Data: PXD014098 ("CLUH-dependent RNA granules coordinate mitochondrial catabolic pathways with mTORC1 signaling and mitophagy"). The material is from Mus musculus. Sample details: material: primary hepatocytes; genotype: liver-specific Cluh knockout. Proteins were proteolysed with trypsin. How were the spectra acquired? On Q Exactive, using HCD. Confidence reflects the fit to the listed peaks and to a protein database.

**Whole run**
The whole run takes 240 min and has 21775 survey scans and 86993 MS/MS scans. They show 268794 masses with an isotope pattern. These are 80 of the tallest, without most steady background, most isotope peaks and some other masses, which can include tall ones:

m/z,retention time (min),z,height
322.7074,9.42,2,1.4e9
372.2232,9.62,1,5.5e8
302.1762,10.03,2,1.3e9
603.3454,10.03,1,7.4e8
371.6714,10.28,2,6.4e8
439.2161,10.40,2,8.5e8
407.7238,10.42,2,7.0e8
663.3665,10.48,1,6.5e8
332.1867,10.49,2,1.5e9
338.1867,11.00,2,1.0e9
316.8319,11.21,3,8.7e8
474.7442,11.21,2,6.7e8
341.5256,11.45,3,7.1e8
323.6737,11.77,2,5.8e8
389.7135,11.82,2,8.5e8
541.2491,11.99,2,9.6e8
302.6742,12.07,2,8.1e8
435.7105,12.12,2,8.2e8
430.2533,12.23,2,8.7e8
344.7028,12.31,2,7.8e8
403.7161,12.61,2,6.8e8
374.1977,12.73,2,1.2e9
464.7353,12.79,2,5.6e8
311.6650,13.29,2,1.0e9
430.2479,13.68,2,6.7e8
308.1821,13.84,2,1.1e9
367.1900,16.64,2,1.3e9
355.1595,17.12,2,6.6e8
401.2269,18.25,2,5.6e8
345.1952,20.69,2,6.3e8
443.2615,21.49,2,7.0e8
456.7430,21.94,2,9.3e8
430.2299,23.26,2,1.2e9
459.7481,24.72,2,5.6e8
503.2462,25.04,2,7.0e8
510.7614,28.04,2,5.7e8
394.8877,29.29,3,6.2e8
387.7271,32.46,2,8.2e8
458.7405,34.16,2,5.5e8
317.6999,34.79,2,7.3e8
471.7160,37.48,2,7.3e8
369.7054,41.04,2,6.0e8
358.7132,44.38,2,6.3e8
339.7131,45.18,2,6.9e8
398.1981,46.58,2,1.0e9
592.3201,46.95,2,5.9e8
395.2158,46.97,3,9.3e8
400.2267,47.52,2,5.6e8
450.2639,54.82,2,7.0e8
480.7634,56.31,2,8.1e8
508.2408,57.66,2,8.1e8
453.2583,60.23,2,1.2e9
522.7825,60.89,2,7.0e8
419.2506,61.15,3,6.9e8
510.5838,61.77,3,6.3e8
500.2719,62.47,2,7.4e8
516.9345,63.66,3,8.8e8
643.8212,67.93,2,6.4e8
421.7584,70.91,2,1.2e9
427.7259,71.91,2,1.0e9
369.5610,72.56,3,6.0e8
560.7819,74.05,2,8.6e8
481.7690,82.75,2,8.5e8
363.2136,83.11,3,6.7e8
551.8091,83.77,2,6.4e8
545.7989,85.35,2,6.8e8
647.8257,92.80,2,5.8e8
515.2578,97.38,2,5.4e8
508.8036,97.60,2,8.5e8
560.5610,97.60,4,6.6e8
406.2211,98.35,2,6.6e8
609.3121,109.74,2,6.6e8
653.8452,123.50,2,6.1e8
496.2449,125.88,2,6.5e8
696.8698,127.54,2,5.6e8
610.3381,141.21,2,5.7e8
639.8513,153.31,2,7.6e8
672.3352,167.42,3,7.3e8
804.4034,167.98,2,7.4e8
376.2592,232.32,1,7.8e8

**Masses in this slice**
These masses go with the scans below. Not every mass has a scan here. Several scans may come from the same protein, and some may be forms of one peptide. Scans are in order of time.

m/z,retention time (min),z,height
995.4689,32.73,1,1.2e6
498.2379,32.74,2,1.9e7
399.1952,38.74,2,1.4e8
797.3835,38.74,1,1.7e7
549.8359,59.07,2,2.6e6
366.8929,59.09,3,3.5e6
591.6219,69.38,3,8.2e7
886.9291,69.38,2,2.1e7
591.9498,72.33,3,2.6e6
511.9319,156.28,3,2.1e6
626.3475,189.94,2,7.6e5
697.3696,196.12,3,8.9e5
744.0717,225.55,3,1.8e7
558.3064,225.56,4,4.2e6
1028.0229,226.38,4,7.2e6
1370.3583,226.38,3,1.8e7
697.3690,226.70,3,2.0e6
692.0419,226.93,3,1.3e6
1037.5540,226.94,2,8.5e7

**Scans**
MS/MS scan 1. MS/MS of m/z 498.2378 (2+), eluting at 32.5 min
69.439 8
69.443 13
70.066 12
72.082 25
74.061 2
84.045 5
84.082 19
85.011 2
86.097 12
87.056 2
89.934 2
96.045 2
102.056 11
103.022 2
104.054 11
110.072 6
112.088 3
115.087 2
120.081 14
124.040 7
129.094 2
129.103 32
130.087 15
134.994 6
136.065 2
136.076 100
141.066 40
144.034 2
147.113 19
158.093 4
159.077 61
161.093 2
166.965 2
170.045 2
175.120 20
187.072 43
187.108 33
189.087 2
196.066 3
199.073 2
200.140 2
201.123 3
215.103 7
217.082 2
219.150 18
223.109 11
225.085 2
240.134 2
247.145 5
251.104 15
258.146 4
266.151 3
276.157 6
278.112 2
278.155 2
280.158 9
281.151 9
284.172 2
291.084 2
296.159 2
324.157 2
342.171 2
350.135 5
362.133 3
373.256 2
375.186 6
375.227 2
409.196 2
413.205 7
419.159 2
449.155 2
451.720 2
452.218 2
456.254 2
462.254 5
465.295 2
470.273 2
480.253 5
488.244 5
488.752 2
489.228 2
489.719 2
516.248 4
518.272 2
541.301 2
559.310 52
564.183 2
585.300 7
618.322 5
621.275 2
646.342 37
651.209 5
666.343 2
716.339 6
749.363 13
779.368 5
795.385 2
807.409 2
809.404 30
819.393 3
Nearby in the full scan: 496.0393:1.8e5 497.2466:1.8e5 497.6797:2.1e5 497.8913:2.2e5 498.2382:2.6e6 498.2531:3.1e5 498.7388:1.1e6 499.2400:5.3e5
Interpreted peaks:
Imm-P: 70.066
Imm-V: 72.082
Imm-E-H2O: 84.045
Imm-K-NH3: 84.082
Imm-E: 102.056
y1-H2O: 129.103
y1-NH3: 130.087
Imm-Y: 136.076
y1: 147.113
a2: 159.077
b2: 187.072
internal SV: 187.108
internal YS-CO: 223.109
internal YS: 251.104
y2-H2O: 258.146
y2: 276.157
y5(2+): 280.158
b3: 350.135
y3: 375.227
internal PSVQ(deam): 413.205
b4-H2O: 419.159
y4: 462.254
p-H2O(2+): 489.228
p-NH3(2+): 489.719
y5-H2O: 541.301
y5: 559.310
y6: 646.342
y7: 809.404
Leading candidate: GEYSPSVQ(deam)K - 99%
Source protein: Uricase (Uox, P25688)

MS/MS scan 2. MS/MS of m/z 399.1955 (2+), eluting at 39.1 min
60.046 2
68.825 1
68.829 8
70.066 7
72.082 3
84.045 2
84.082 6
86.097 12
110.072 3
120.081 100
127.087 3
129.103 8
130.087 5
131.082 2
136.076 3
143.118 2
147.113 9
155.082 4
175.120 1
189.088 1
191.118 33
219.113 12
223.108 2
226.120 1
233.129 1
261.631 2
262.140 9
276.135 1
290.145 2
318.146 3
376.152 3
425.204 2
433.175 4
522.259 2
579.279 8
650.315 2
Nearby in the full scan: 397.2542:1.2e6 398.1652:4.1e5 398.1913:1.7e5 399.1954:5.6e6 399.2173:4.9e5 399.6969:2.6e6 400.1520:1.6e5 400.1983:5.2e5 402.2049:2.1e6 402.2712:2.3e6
Interpreted peaks:
Imm-P: 70.066
Imm-K-NH3: 84.082
Imm-F: 120.081
internal GP-CO: 127.087
y1-H2O: 129.103
y1-NH3: 130.087
Imm-Y: 136.076
y1: 147.113
internal GP: 155.082
a2: 191.118
b2: 219.113
internal AGP: 226.120
y4(2+): 261.631
y2: 262.140
b3: 276.135
y5(2+): 290.145
internal GPY: 318.146
internal PYD: 376.152
y3: 425.204
internal GPYD: 433.175
y4: 522.259
y5: 579.279
y6: 650.315
Leading candidate: FAGPYDK - 99%
Source protein: Uricase (Uox, P25688)

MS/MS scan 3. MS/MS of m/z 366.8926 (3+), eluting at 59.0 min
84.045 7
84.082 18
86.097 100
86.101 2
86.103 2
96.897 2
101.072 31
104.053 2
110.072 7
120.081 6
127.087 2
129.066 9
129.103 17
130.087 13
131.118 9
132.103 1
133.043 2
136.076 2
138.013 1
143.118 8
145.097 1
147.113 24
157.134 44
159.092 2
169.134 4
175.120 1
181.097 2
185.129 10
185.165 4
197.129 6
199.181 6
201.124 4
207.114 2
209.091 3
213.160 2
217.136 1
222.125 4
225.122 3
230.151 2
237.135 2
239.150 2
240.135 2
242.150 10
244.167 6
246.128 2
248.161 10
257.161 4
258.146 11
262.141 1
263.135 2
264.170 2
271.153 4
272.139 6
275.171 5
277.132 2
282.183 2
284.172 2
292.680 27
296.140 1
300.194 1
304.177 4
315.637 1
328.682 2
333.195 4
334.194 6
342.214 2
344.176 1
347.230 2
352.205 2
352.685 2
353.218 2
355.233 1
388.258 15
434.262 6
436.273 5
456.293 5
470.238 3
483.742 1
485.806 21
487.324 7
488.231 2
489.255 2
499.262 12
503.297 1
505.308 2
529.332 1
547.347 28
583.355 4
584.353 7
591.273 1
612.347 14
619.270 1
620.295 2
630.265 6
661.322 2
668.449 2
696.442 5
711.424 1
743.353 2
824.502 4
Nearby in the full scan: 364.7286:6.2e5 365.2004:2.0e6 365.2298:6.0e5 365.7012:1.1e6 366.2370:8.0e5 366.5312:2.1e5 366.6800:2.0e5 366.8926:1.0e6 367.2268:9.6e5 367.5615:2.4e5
Interpreted peaks:
Imm-Q-NH3: 84.045
Imm-K-NH3: 84.082
Imm-L/I: 86.097
a2: 101.072
b2: 129.066
y1-H2O: 129.103
y1-NH3: 130.087
y1: 147.113
internal IV-CO: 185.165
internal IV: 213.160
internal LQ: 242.150
y4(2+): 244.167
y2-H2O: 257.161
y2-NH3: 258.146
y2: 275.171
y3: 388.258
y7(2+): 436.273
y8(2+): 485.806
y4: 487.324
b5: 499.262
a6: 584.353
b6: 612.347
b7: 711.424
b8: 824.502
Leading candidate: GAVRDIVLQK - 99%
Source protein: Uricase (Uox, P25688)

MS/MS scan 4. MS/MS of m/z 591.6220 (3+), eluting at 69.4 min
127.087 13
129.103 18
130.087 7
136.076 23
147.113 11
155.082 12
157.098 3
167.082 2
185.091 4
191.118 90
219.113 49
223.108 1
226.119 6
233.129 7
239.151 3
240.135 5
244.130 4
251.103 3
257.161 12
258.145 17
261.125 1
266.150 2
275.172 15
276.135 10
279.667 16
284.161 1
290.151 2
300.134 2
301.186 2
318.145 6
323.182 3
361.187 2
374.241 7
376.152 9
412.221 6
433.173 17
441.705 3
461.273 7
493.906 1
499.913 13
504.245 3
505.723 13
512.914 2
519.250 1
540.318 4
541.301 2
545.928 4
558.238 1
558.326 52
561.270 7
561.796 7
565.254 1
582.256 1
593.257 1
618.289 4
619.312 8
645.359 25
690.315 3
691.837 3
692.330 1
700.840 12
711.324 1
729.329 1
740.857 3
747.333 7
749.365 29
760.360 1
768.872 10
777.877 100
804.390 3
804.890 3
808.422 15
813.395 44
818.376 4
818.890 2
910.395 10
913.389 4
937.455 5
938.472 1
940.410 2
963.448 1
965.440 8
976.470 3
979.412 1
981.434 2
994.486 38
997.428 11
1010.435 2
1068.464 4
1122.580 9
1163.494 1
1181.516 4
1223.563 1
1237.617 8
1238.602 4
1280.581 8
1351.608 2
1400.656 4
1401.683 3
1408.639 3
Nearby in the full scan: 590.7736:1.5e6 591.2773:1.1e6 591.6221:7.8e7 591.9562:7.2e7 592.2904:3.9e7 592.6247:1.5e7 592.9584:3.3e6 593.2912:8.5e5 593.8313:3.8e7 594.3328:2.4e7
Compared with scan 2, the neutral mass is about 975.47 Da heavier. The peaks in common include that scan's b2, b3 and y1. Shifted by that mass, divided by the ion's charge: scan 2's y2 to 1237.617 (y11 here), y4(2+) to 749.365 (y13(2+) here), y5(2+) to 777.877 (y14(2+) here).
Interpreted peaks:
internal GP-CO: 127.087
y1-H2O: 129.103
y1-NH3: 130.087
Imm-Y: 136.076
y1: 147.113
internal GP: 155.082
internal SP-CO: 157.098
internal SP-H2O: 167.082
internal SP: 185.091
a2: 191.118
b2: 219.113
internal YS-CO: 223.108
internal AGP: 226.119
internal PY-CO: 233.129
internal DK: 244.130
internal YS: 251.103
y2-H2O: 257.161
y2-NH3: 258.145
internal PY: 261.125
internal PSV-H2O: 266.150
y2: 275.172
b3: 276.135
y5(2+): 279.667
internal PSV: 284.161
internal GPY: 318.145
y6(2+): 323.182
y3: 374.241
internal PYD: 376.152
internal PSVQ: 412.221
internal GPYD: 433.173
y4: 461.273
y13(3+): 499.913
internal PYDK: 504.245
y5-H2O: 540.318
y5-NH3: 541.301
y5: 558.326
internal PYDKG: 561.270
y10(2+): 561.796
y11(2+): 619.312
y6: 645.359
internal PYDKGE: 690.315
y12-H2O(2+): 691.837
y12-NH3(2+): 692.330
y12(2+): 700.840
y13-NH3(2+): 740.857
y13(2+): 749.365
y14-H2O(2+): 768.872
y14(2+): 777.877
y15-H2O(2+): 804.390
y15-NH3(2+): 804.890
y7: 808.422
y15(2+): 813.395
b9: 965.440
y9-H2O: 976.470
y9: 994.486
y10: 1122.580
y11: 1237.617
Leading candidate: FAGPYDKGEYSPSVQK - 99%
Source protein: Uricase (Uox, P25688)

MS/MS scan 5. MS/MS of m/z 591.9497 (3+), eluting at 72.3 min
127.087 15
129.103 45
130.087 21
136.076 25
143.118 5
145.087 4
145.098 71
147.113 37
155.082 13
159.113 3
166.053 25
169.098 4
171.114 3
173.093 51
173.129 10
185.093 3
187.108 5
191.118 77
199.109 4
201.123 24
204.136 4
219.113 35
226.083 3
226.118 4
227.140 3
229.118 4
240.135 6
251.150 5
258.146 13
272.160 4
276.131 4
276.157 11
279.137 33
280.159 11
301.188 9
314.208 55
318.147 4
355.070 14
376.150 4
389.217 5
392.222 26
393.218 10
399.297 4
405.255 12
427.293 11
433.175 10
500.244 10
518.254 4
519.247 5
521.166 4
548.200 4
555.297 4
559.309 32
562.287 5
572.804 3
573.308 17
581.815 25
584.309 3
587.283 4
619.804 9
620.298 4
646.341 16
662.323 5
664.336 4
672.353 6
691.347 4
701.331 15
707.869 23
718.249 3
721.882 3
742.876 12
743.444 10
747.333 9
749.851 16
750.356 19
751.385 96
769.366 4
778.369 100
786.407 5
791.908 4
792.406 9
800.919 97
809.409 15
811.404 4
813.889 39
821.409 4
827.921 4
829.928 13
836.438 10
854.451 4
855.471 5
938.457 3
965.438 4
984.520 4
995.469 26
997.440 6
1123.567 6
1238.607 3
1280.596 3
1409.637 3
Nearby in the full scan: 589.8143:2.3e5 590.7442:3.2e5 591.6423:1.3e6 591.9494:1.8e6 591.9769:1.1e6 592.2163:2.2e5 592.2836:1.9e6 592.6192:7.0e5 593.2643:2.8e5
Relative to scan 4, this peptide measures about 0.98 Da heavier. The peaks in common include that scan's b2, b3, b9 and y1. Shifted by that mass, divided by the ion's charge: that scan's y2 to 276.157, y5 to 559.309, y5(2+) to 280.159, y6 to 646.341, y7 to 809.409.
Interpreted peaks:
y1-H2O: 129.103
y1-NH3: 130.087
Imm-Y: 136.076
y1: 147.113
a2: 191.118
b2: 219.113
internal AGP: 226.118
y2-H2O: 258.146
b3: 276.131
y2: 276.157
y5(2+): 280.159
internal GPY: 318.147
internal PYD: 376.150
internal GPYD: 433.175
y13(3+): 500.244
y14(3+): 519.247
y5: 559.309
y10(2+): 562.287
y11(2+): 619.804
y6: 646.341
y12(2+): 701.331
b14(2+): 749.851
b14(2+) isotope: 750.356
y14-H2O(2+): 769.366
y14(2+): 778.369
y7: 809.409
y15(2+): 813.889
y8: 938.457
b9: 965.438
y9: 995.469
y10: 1123.567
y11: 1238.607
Leading candidate: FAGPYDKGEYSPSVQ(deam)K - 99%
Source protein: Uricase (Uox, P25688)

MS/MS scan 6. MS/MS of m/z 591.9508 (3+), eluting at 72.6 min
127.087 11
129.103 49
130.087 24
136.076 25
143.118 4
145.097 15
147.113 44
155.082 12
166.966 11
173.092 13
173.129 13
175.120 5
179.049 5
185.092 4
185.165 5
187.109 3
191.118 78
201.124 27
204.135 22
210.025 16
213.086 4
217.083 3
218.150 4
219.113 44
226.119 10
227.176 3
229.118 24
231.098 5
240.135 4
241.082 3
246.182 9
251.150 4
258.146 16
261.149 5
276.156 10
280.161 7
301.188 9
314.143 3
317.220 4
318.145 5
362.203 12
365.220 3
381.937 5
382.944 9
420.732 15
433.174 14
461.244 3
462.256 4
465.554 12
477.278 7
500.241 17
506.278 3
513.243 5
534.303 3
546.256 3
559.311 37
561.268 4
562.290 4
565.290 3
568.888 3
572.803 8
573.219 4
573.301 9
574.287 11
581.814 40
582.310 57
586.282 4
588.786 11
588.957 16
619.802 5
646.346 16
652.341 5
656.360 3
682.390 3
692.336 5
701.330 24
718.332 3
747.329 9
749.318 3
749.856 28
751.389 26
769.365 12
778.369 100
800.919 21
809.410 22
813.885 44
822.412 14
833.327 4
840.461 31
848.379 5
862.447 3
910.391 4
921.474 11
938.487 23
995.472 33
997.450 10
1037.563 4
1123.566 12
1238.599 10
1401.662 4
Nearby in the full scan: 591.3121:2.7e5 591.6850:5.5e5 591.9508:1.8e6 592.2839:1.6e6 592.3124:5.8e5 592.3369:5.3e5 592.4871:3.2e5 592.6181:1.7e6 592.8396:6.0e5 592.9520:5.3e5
Same precursor as scan 5 and at about the same time. The peaks in common include scan 5's y10, y10(2+), y11, y11(2+), y12(2+), y13(3+), y14(2+) and y15(2+).
Interpreted peaks:
internal GP-CO: 127.087
y1-H2O: 129.103
y1-NH3: 130.087
Imm-Y: 136.076
y1: 147.113
internal GP: 155.082
internal SP: 185.092
internal SV: 187.109
a2: 191.118
internal VQ(deam)-CO: 201.124
b2: 219.113
internal AGP: 226.119
internal VQ(deam): 229.118
y2-H2O: 258.146
y2: 276.156
y5(2+): 280.161
internal GPY: 318.145
internal GPYD: 433.174
y4: 462.256
y13(3+): 500.241
y5: 559.311
internal PYDKG: 561.268
y10(2+): 562.290
p-NH3(3+): 586.282
y11(2+): 619.802
y6: 646.346
y12-H2O(2+): 692.336
y12(2+): 701.330
b14(2+): 749.856
y14-H2O(2+): 769.365
y14(2+): 778.369
y7: 809.410
y15(2+): 813.885
y9: 995.472
y10: 1123.566
y11: 1238.599
y12: 1401.662
Leading candidate: FAGPYDKGEYSPSVQ(deam)K - 99%
Source protein: Uricase (Uox, P25688)

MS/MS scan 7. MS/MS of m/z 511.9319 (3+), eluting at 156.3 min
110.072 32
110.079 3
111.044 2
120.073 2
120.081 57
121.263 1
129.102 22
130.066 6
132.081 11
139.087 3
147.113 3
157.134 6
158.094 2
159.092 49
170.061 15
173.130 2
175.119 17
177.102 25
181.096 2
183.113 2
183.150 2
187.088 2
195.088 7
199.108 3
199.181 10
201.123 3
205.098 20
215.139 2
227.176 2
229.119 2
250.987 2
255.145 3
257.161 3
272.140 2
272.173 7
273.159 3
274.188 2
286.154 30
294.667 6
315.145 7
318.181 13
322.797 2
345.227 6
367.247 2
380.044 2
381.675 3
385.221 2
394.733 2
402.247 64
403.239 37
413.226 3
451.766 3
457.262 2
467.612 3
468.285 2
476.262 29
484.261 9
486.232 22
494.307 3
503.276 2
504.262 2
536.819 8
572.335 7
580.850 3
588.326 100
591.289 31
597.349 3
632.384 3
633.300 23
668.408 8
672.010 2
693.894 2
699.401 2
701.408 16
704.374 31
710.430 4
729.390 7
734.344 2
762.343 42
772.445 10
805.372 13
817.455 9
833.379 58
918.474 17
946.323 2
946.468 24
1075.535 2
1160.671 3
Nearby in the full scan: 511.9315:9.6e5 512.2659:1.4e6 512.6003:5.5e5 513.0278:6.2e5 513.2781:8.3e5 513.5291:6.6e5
Interpreted peaks:
Imm-F: 120.081
y1-NH3: 158.094
Imm-W: 159.092
y1: 175.119
b3-H2O(2+): 177.102
y2-NH3: 257.161
y2: 274.188
y5-NH3(2+): 286.154
y5(2+): 294.667
internal WGA: 315.145
y3: 345.227
b6(2+): 381.675
y4-NH3: 385.221
y4: 402.247
b4: 486.232
y5: 588.326
b5: 633.300
y6: 701.408
a6: 734.344
b6: 762.343
y7: 772.445
b7: 833.379
a8: 918.474
b8: 946.468
Leading candidate: RDVDFEAIWGAVR - 99%
Source protein: Uricase (Uox, P25688)

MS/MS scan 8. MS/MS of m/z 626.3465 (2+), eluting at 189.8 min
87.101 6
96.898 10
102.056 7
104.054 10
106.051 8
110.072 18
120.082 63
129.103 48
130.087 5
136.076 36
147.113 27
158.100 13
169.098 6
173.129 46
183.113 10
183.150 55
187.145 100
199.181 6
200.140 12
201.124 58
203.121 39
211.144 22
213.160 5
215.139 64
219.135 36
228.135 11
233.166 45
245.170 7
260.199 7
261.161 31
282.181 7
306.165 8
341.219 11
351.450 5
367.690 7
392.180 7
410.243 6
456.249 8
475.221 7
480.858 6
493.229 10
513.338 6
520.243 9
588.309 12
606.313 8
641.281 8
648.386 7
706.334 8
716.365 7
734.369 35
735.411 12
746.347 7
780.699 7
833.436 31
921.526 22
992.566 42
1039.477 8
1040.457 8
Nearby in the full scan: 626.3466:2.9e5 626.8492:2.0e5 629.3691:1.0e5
Interpreted peaks:
y1: 106.051
Imm-Y: 136.076
a2: 187.145
y2-H2O: 201.124
b2: 215.139
y2: 219.135
y3: 306.165
internal IQV: 341.219
internal LYD: 392.180
b4-H2O: 475.221
b4: 493.229
internal YDIQ: 520.243
b5-H2O: 588.309
b5: 606.313
b6-H2O: 716.365
b6: 734.369
b7: 833.436
Leading candidate: TLYDIQVLSLS - 99%
Source protein: Uricase (Uox, P25688)

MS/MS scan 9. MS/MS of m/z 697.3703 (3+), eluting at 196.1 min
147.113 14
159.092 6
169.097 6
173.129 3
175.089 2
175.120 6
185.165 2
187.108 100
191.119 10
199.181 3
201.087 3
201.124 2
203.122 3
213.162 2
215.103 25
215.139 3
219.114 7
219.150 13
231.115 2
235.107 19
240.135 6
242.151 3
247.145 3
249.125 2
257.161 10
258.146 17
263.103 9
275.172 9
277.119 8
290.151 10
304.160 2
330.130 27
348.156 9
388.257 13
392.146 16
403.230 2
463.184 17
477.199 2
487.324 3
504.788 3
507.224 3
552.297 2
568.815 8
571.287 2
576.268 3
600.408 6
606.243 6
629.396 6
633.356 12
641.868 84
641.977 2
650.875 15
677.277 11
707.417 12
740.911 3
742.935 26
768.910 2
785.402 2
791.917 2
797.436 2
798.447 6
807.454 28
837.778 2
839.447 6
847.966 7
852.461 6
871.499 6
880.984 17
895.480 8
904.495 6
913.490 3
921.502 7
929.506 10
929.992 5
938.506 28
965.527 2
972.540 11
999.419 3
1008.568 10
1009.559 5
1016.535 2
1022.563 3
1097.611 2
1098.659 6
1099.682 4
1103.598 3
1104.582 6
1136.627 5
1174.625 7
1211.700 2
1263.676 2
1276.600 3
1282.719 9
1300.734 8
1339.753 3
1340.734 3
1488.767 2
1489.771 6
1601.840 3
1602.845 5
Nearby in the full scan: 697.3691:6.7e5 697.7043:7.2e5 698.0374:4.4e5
Against scan 3, the neutral mass is about 991.43 Da heavier. Shared peaks include scan 3's y1, y2, y3 and y4.
Interpreted peaks:
y1: 147.113
Imm-W: 159.092
internal IV-CO: 185.165
a2: 187.108
internal EA: 201.087
internal IV: 213.162
b2: 215.103
internal DF-CO: 235.107
internal LQ: 242.151
internal FE-CO: 249.125
y2-H2O: 257.161
y2-NH3: 258.146
internal DF: 263.103
y2: 275.172
internal FE: 277.119
b3: 330.130
internal FEA: 348.156
y3: 388.257
internal DFE: 392.146
internal DFEA: 463.184
b4: 477.199
y4: 487.324
y5: 600.408
b5: 606.243
y11-H2O(2+): 641.868
y11(2+): 650.875
b6: 677.277
y12(2+): 707.417
y13(2+): 742.935
y14-H2O(2+): 798.447
y14(2+): 807.454
y15(2+): 880.984
y16-H2O(2+): 929.506
y16-NH3(2+): 929.992
y16(2+): 938.506
y10: 1098.659
y11-H2O: 1282.719
y11: 1300.734
Leading candidate: DVDFEAIW(ox)GAVRDIVLQK - 90%
Source protein: Uricase (Uox, P25688)

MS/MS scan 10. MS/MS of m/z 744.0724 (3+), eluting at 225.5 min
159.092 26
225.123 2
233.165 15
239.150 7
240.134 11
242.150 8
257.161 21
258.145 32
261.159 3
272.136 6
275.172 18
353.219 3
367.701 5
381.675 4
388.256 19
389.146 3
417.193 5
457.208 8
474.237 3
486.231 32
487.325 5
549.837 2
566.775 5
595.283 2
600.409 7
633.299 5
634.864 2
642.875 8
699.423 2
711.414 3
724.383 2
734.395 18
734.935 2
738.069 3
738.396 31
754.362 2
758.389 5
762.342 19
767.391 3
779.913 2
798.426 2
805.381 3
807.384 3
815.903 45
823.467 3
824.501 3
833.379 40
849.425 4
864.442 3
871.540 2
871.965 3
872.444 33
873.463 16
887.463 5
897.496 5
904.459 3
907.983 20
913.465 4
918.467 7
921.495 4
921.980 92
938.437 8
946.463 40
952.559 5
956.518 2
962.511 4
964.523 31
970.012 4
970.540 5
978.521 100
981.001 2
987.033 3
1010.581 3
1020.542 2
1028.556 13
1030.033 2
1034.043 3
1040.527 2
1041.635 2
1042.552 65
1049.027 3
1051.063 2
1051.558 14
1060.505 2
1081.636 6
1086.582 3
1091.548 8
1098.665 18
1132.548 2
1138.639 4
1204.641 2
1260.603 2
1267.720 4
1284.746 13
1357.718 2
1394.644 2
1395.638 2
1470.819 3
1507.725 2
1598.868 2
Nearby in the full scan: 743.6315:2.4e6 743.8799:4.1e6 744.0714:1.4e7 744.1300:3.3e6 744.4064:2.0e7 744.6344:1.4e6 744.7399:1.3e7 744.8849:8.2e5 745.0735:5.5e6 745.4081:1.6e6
Against scan 7, the neutral mass is about 696.42 Da heavier. Recurring here: scan 7's b4, b5, b6, b6(2+), b7 and b8. Shifted by that mass, divided by the ion's charge: scan 7's y1 to 871.540 (y7 here), y3 to 1041.635 (y9 here), y4 to 1098.665 (y10 here), y5 to 1284.746 (y11 here), y5(2+) to 642.875 (y11(2+) here).
Interpreted peaks:
Imm-W: 159.092
internal LQ: 242.150
y2-H2O: 257.161
y2-NH3: 258.145
b2: 272.136
y2: 275.172
b6(2+): 381.675
y3: 388.256
b7(2+): 417.193
b4: 486.231
y4: 487.325
y10(2+): 549.837
b9(2+): 566.775
b10(2+): 595.283
y5: 600.409
b5: 633.299
y11(2+): 642.875
y12(2+): 699.423
y13(2+): 734.935
p-H2O(3+): 738.069
p-NH3(3+): 738.396
b13(2+): 758.389
b6: 762.342
a7: 805.381
b14-NH3(2+): 807.384
b14(2+): 815.903
b7: 833.379
y7: 871.540
b15(2+): 872.444
b16-NH3(2+): 913.465
a8: 918.467
y16-H2O(2+): 921.495
b16(2+): 921.980
b8: 946.463
b17-NH3(2+): 970.012
b17(2+): 978.521
y18-H2O(2+): 1028.556
b18-NH3(2+): 1034.043
y9: 1041.635
b18(2+): 1042.552
y10-NH3: 1081.636
y10: 1098.665
b9: 1132.548
b11: 1260.603
y11-NH3: 1267.720
y11: 1284.746
Leading candidate: RDVDFEAIWGAVRDIVLQK - 99%
Source protein: Uricase (Uox, P25688)
Likely also present: FLSDWILHGEPPFDLIELDPNRYGK (4+, m/z 743.63): b2 261.159, y6 734.395, y7 849.425, y8 962.511, y9 1091.548, y10 1204.641

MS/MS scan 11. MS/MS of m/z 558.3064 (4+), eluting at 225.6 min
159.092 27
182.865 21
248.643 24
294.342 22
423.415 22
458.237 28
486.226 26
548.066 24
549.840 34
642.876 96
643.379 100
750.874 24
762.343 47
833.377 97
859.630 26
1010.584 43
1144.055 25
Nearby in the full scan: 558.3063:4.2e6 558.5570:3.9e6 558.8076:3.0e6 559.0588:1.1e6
Same neutral mass as scan 10, at another charge and at about the same time. The peaks in common include that scan's b4, b6, b7, y10(2+) and y11(2+).
Interpreted peaks:
Imm-W: 159.092
a4: 458.237
b4: 486.226
y10(2+): 549.840
y11(2+): 642.876
y11(2+) isotope: 643.379
b6: 762.343
b7: 833.377
Leading candidate: RDVDFEAIWGAVRDIVLQK - 90%
Source protein: Uricase (Uox, P25688)

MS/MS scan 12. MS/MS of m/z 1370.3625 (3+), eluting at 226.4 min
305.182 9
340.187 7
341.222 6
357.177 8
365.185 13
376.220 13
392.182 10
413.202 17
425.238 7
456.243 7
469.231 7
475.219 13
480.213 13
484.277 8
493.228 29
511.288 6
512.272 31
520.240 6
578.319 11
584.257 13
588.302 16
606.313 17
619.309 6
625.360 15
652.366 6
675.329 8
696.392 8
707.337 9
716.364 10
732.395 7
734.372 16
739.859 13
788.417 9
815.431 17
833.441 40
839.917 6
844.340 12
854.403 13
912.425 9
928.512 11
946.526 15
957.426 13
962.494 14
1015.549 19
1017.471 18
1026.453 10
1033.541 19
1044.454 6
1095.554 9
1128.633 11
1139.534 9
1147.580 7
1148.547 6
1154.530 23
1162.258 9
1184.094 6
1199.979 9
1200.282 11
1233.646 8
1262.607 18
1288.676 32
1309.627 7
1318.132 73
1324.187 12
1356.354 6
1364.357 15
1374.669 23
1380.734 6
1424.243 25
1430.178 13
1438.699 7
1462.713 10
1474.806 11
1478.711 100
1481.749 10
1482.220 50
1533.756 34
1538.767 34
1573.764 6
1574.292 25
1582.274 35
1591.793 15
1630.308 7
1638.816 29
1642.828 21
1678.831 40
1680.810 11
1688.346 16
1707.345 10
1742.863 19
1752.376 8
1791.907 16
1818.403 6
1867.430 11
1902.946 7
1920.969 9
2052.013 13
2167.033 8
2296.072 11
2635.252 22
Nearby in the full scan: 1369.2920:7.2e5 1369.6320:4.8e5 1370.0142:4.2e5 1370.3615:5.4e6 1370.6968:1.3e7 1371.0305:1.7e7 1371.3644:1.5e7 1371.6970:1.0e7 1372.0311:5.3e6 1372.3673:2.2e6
Relative to scan 8, this peptide measures about 2857.39 Da heavier. Recurring here: that scan's b4, b5, b6 and b7.
Interpreted peaks:
internal LPE: 340.187
internal DIQ: 357.177
y3: 365.185
internal LYD: 392.182
internal DIQV: 456.243
internal PEIE: 469.231
b4-H2O: 475.219
y4: 480.213
b4: 493.228
internal YDIQ: 520.240
a5: 578.319
internal PEIED: 584.257
b5-H2O: 588.302
b5: 606.313
y6: 707.337
b6-H2O: 716.364
b6: 734.372
y12(2+): 739.859
b7-H2O: 815.431
b7: 833.441
y14(2+): 839.917
y7: 854.403
b8-H2O: 928.512
b8: 946.526
b9-H2O: 1015.549
y8: 1017.471
b10-H2O: 1128.633
y19-H2O(2+): 1139.534
y19(2+): 1148.547
y9: 1154.530
y22-NH3(2+): 1309.627
y22(2+): 1318.132
p-H2O(3+): 1364.357
y23(2+): 1374.669
y24-NH3(2+): 1430.178
y24(2+): 1438.699
b13: 1474.806
y12: 1478.711
y25(2+): 1482.220
y26(2+): 1538.767
y27(2+): 1582.274
y13: 1591.793
y28-NH3(2+): 1630.308
y28(2+): 1638.816
y14: 1678.831
y29(2+): 1688.346
y30(2+): 1752.376
y15: 1791.907
y16-H2O: 1902.946
y16: 1920.969
y17: 2052.013
y18: 2167.033
y19: 2296.072
y22: 2635.252
Leading candidate: TLYDIQVLSLSQLPEIEDMEISLPNIHYFNIDMSK - 99%
Source protein: Uricase (Uox, P25688)

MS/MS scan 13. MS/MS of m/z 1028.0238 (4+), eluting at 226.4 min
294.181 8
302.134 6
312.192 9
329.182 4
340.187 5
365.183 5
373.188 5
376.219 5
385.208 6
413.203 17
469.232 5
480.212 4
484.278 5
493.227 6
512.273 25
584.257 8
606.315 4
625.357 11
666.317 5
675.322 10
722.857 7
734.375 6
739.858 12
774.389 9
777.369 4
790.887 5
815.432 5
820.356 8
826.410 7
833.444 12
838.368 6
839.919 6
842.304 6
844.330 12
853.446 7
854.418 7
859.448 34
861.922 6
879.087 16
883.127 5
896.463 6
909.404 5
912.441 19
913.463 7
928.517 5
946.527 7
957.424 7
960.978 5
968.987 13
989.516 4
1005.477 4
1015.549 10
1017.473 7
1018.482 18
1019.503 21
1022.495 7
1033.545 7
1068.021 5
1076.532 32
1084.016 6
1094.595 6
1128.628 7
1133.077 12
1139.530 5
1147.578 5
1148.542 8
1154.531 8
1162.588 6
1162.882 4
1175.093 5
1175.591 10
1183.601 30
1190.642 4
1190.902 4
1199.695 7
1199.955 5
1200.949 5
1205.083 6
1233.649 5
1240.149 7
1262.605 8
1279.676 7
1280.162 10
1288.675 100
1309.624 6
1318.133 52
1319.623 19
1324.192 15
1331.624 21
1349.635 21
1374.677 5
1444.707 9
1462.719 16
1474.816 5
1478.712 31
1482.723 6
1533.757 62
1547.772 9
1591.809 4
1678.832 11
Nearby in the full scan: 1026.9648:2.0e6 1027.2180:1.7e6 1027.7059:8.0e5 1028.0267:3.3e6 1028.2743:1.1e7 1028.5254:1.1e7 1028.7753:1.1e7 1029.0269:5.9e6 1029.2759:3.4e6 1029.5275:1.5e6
The same neutral mass as scan 12, at another charge and at about the same time. Shared peaks include that scan's y12, y12(2+), y13, y14, y14(2+), y19(2+), y22(2+) and y23(2+).
Interpreted peaks:
internal LSQ: 329.182
internal LPE: 340.187
y3: 365.183
internal PEIE: 469.232
y4: 480.212
b4: 493.227
internal PEIED: 584.257
b5: 606.315
b6: 734.375
y12(2+): 739.858
b7-H2O: 815.432
b7: 833.444
y14(2+): 839.919
y7: 854.418
y22(3+): 879.087
y15(2+): 896.463
b8-H2O: 928.517
b8: 946.527
y16(2+): 960.978
b9-H2O: 1015.549
y8: 1017.473
b9: 1033.545
y18(2+): 1084.016
b10-H2O: 1128.628
y19-H2O(2+): 1139.530
y19(2+): 1148.542
y9: 1154.531
y20(2+): 1205.083
y22-NH3(2+): 1309.624
y22(2+): 1318.133
y23(2+): 1374.677
b13: 1474.816
y12: 1478.712
y13: 1591.809
y14: 1678.832
Leading candidate: TLYDIQVLSLSQLPEIEDMEISLPNIHYFNIDMSK - 99%
Source protein: Uricase (Uox, P25688)

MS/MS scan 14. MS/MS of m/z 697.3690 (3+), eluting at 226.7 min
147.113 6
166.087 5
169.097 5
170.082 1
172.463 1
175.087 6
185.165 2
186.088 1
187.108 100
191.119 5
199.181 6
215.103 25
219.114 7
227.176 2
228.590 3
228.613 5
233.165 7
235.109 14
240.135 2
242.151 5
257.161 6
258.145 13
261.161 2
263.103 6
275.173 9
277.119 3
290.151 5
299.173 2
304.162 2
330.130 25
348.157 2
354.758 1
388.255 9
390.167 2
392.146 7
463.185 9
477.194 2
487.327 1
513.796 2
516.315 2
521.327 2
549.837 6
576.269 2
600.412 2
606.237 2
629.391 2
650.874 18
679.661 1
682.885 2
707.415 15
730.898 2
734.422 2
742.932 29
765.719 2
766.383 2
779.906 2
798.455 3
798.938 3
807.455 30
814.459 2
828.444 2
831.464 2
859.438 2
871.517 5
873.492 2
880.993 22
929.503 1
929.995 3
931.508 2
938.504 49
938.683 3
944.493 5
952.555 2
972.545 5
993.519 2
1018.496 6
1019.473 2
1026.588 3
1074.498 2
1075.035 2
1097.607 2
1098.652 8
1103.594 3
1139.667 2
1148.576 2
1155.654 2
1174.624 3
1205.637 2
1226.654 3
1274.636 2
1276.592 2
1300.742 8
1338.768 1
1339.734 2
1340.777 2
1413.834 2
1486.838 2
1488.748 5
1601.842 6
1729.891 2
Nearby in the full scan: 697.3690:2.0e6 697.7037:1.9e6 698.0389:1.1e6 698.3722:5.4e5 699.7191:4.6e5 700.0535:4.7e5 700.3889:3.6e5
Same precursor as scan 9, but 31 min later. Recurring here: scan 9's y10, y11, y11(2+), y12(2+), y13(2+), y14(2+), y15(2+) and y16(2+).
Interpreted peaks:
y1: 147.113
a2: 187.108
b2: 215.103
internal DF-CO: 235.109
internal LQ: 242.151
y2-H2O: 257.161
y2-NH3: 258.145
internal DF: 263.103
y2: 275.173
internal FE: 277.119
b3: 330.130
internal FEA: 348.157
y3: 388.255
internal DFE: 392.146
internal DFEA: 463.185
b4: 477.194
y4: 487.327
y9(2+): 521.327
y10(2+): 549.837
y5: 600.412
b5: 606.237
y11(2+): 650.874
y12(2+): 707.415
y13-NH3(2+): 734.422
y13(2+): 742.932
y14-H2O(2+): 798.455
y14-NH3(2+): 798.938
y14(2+): 807.455
y15(2+): 880.993
y16-H2O(2+): 929.503
y16-NH3(2+): 929.995
y16(2+): 938.504
y10: 1098.652
y11: 1300.742
y12: 1413.834
Leading candidate: DVDFEAIW(ox)GAVRDIVLQK - 90%
Source protein: Uricase (Uox, P25688)

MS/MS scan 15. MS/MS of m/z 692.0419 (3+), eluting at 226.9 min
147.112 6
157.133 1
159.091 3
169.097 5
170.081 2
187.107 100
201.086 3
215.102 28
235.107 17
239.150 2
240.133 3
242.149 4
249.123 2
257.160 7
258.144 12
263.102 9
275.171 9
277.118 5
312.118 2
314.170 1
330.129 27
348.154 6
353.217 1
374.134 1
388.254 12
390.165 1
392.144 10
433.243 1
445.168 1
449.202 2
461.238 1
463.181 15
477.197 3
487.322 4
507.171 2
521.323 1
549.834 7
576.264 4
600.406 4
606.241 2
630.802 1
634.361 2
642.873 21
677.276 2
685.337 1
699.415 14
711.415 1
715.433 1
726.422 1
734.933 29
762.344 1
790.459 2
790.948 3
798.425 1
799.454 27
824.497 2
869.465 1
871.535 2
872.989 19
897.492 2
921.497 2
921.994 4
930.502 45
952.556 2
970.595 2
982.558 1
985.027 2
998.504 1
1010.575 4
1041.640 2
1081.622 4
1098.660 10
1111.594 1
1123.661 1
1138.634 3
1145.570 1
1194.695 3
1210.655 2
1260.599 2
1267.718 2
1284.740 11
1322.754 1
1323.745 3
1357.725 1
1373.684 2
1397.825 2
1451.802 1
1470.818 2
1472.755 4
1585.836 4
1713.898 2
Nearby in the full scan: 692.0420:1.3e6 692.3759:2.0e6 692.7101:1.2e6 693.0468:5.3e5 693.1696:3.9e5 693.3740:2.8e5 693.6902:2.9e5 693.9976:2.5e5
Against scan 14, the neutral mass is about 15.98 Da lighter. The peaks in common include that scan's y1, y2, y3, y4, y5, y9(2+), y10 and y10(2+). Moved by the same mass, divided by the ion's charge: that scan's y11 to 1284.740, y11(2+) to 642.873, y12 to 1397.825, y12(2+) to 699.415, y13(2+) to 734.933.
Interpreted peaks:
y1: 147.112
Imm-W: 159.091
a2: 187.107
internal EA: 201.086
b2: 215.102
internal DF-CO: 235.107
internal LQ: 242.149
internal FE-CO: 249.123
y2-H2O: 257.160
y2-NH3: 258.144
internal DF: 263.102
y2: 275.171
internal FE: 277.118
b3-H2O: 312.118
internal EAI: 314.170
b3: 330.129
internal FEA: 348.154
internal DFE-H2O: 374.134
y3: 388.254
internal DFE: 392.144
a4: 449.202
internal FEAI: 461.238
internal DFEA: 463.181
b4: 477.197
y4: 487.322
y9(2+): 521.323
y10(2+): 549.834
y5: 600.406
b5: 606.241
y11-NH3(2+): 634.361
y11(2+): 642.873
b6: 677.276
y12(2+): 699.415
y6: 715.433
y13-NH3(2+): 726.422
y13(2+): 734.933
y14-NH3(2+): 790.948
y14(2+): 799.454
y7: 871.535
y15(2+): 872.989
y16-H2O(2+): 921.497
y16-NH3(2+): 921.994
y16(2+): 930.502
y8: 970.595
y9: 1041.640
y10: 1098.660
y11-NH3: 1267.718
y11: 1284.740
y12: 1397.825
Leading candidate: DVDFEAIWGAVRDIVLQK - 90%
Source protein: Uricase (Uox, P25688)

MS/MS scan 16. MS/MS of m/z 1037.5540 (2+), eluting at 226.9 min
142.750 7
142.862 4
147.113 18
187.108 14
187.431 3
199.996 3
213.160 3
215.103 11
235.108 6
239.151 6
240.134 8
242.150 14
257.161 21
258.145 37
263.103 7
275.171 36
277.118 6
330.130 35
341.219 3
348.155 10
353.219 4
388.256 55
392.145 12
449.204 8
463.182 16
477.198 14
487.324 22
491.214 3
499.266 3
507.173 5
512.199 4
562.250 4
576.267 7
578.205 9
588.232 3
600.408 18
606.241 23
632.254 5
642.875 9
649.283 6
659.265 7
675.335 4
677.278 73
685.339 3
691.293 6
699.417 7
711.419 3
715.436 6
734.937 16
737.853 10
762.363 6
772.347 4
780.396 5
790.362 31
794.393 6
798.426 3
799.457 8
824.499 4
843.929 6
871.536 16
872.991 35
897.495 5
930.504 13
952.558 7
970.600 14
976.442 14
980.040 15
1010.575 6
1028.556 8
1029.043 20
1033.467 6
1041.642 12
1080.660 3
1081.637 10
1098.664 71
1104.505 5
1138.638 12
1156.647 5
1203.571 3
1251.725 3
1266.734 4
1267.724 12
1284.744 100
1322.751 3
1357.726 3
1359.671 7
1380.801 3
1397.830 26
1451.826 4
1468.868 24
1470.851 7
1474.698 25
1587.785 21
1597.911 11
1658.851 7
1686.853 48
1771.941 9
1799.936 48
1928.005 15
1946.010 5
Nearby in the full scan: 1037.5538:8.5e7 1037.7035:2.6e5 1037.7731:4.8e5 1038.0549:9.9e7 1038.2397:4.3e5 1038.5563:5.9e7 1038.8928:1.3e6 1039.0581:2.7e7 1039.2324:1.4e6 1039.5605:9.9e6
The same neutral mass as scan 15, in a different charge state and at about the same time. Recurring here: scan 15's y11, y11(2+), y12, y12(2+), y13(2+), y14(2+), y15(2+) and y16(2+).
Interpreted peaks:
y1: 147.113
a2: 187.108
internal IV: 213.160
b2: 215.103
internal DF-CO: 235.108
internal LQ: 242.150
y2-H2O: 257.161
y2-NH3: 258.145
internal DF: 263.103
y2: 275.171
internal FE: 277.118
b3: 330.130
internal VLQ: 341.219
internal FEA: 348.155
y3: 388.256
internal DFE: 392.145
a4: 449.204
internal DFEA: 463.182
b4: 477.198
y4: 487.324
internal VDFE: 491.214
b5-H2O: 588.232
y5: 600.408
b5: 606.241
y11(2+): 642.875
a6: 649.283
b6-H2O: 659.265
b6: 677.278
y12(2+): 699.417
y6: 715.436
y13(2+): 734.937
b13(2+): 737.853
a7: 762.363
b7-H2O: 772.347
b7: 790.362
b14(2+): 794.393
y14(2+): 799.457
b15(2+): 843.929
y7: 871.536
y15(2+): 872.991
y16(2+): 930.504
y8: 970.600
b8: 976.442
y17(2+): 980.040
p-H2O(2+): 1028.556
p-NH3(2+): 1029.043
b9: 1033.467
y9: 1041.642
y10-H2O: 1080.660
y10-NH3: 1081.637
y10: 1098.664
b10: 1104.505
b11: 1203.571
y11-H2O: 1266.734
y11-NH3: 1267.724
y11: 1284.744
b12: 1359.671
y12-NH3: 1380.801
y12: 1397.830
y13-NH3: 1451.826
y13: 1468.868
b13: 1474.698
b14: 1587.785
y14: 1597.911
a15: 1658.851
b15: 1686.853
a16: 1771.941
b16: 1799.936
b17: 1928.005
Leading candidate: DVDFEAIWGAVRDIVLQK - 99%
Source protein: Uricase (Uox, P25688)

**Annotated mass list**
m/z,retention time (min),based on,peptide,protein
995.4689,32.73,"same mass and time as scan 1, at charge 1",GEYSPSVQ(deam)K,Uox
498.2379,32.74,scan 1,GEYSPSVQ(deam)K,Uox
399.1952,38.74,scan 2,FAGPYDK,Uox
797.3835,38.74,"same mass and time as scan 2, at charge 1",FAGPYDK,Uox
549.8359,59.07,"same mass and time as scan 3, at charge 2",GAVRDIVLQK,Uox
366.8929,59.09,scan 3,GAVRDIVLQK,Uox
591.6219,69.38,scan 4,FAGPYDKGEYSPSVQK,Uox
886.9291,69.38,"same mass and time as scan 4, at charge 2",FAGPYDKGEYSPSVQK,Uox
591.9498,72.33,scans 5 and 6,FAGPYDKGEYSPSVQ(deam)K,Uox
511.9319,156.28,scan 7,RDVDFEAIWGAVR,Uox
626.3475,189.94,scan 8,TLYDIQVLSLS,Uox
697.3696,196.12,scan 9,DVDFEAIW(ox)GAVRDIVLQK,Uox
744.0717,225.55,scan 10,RDVDFEAIWGAVRDIVLQK,Uox
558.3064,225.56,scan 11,RDVDFEAIWGAVRDIVLQK,Uox
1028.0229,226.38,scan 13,TLYDIQVLSLSQLPEIEDMEISLPNIHYFNIDMSK,Uox
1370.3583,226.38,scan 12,TLYDIQVLSLSQLPEIEDMEISLPNIHYFNIDMSK,Uox
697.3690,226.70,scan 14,DVDFEAIW(ox)GAVRDIVLQK,Uox
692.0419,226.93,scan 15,DVDFEAIWGAVRDIVLQK,Uox
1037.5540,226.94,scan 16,DVDFEAIWGAVRDIVLQK,Uox

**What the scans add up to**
- Scans 1, 2, 3, 4, 5, 6, 7, 8, 9, 10, 11, 12, 13, 14, 15 and 16: 9 peptides of Uricase (Uox, P25688). These scans cover residues 202-271 of its 303 residues.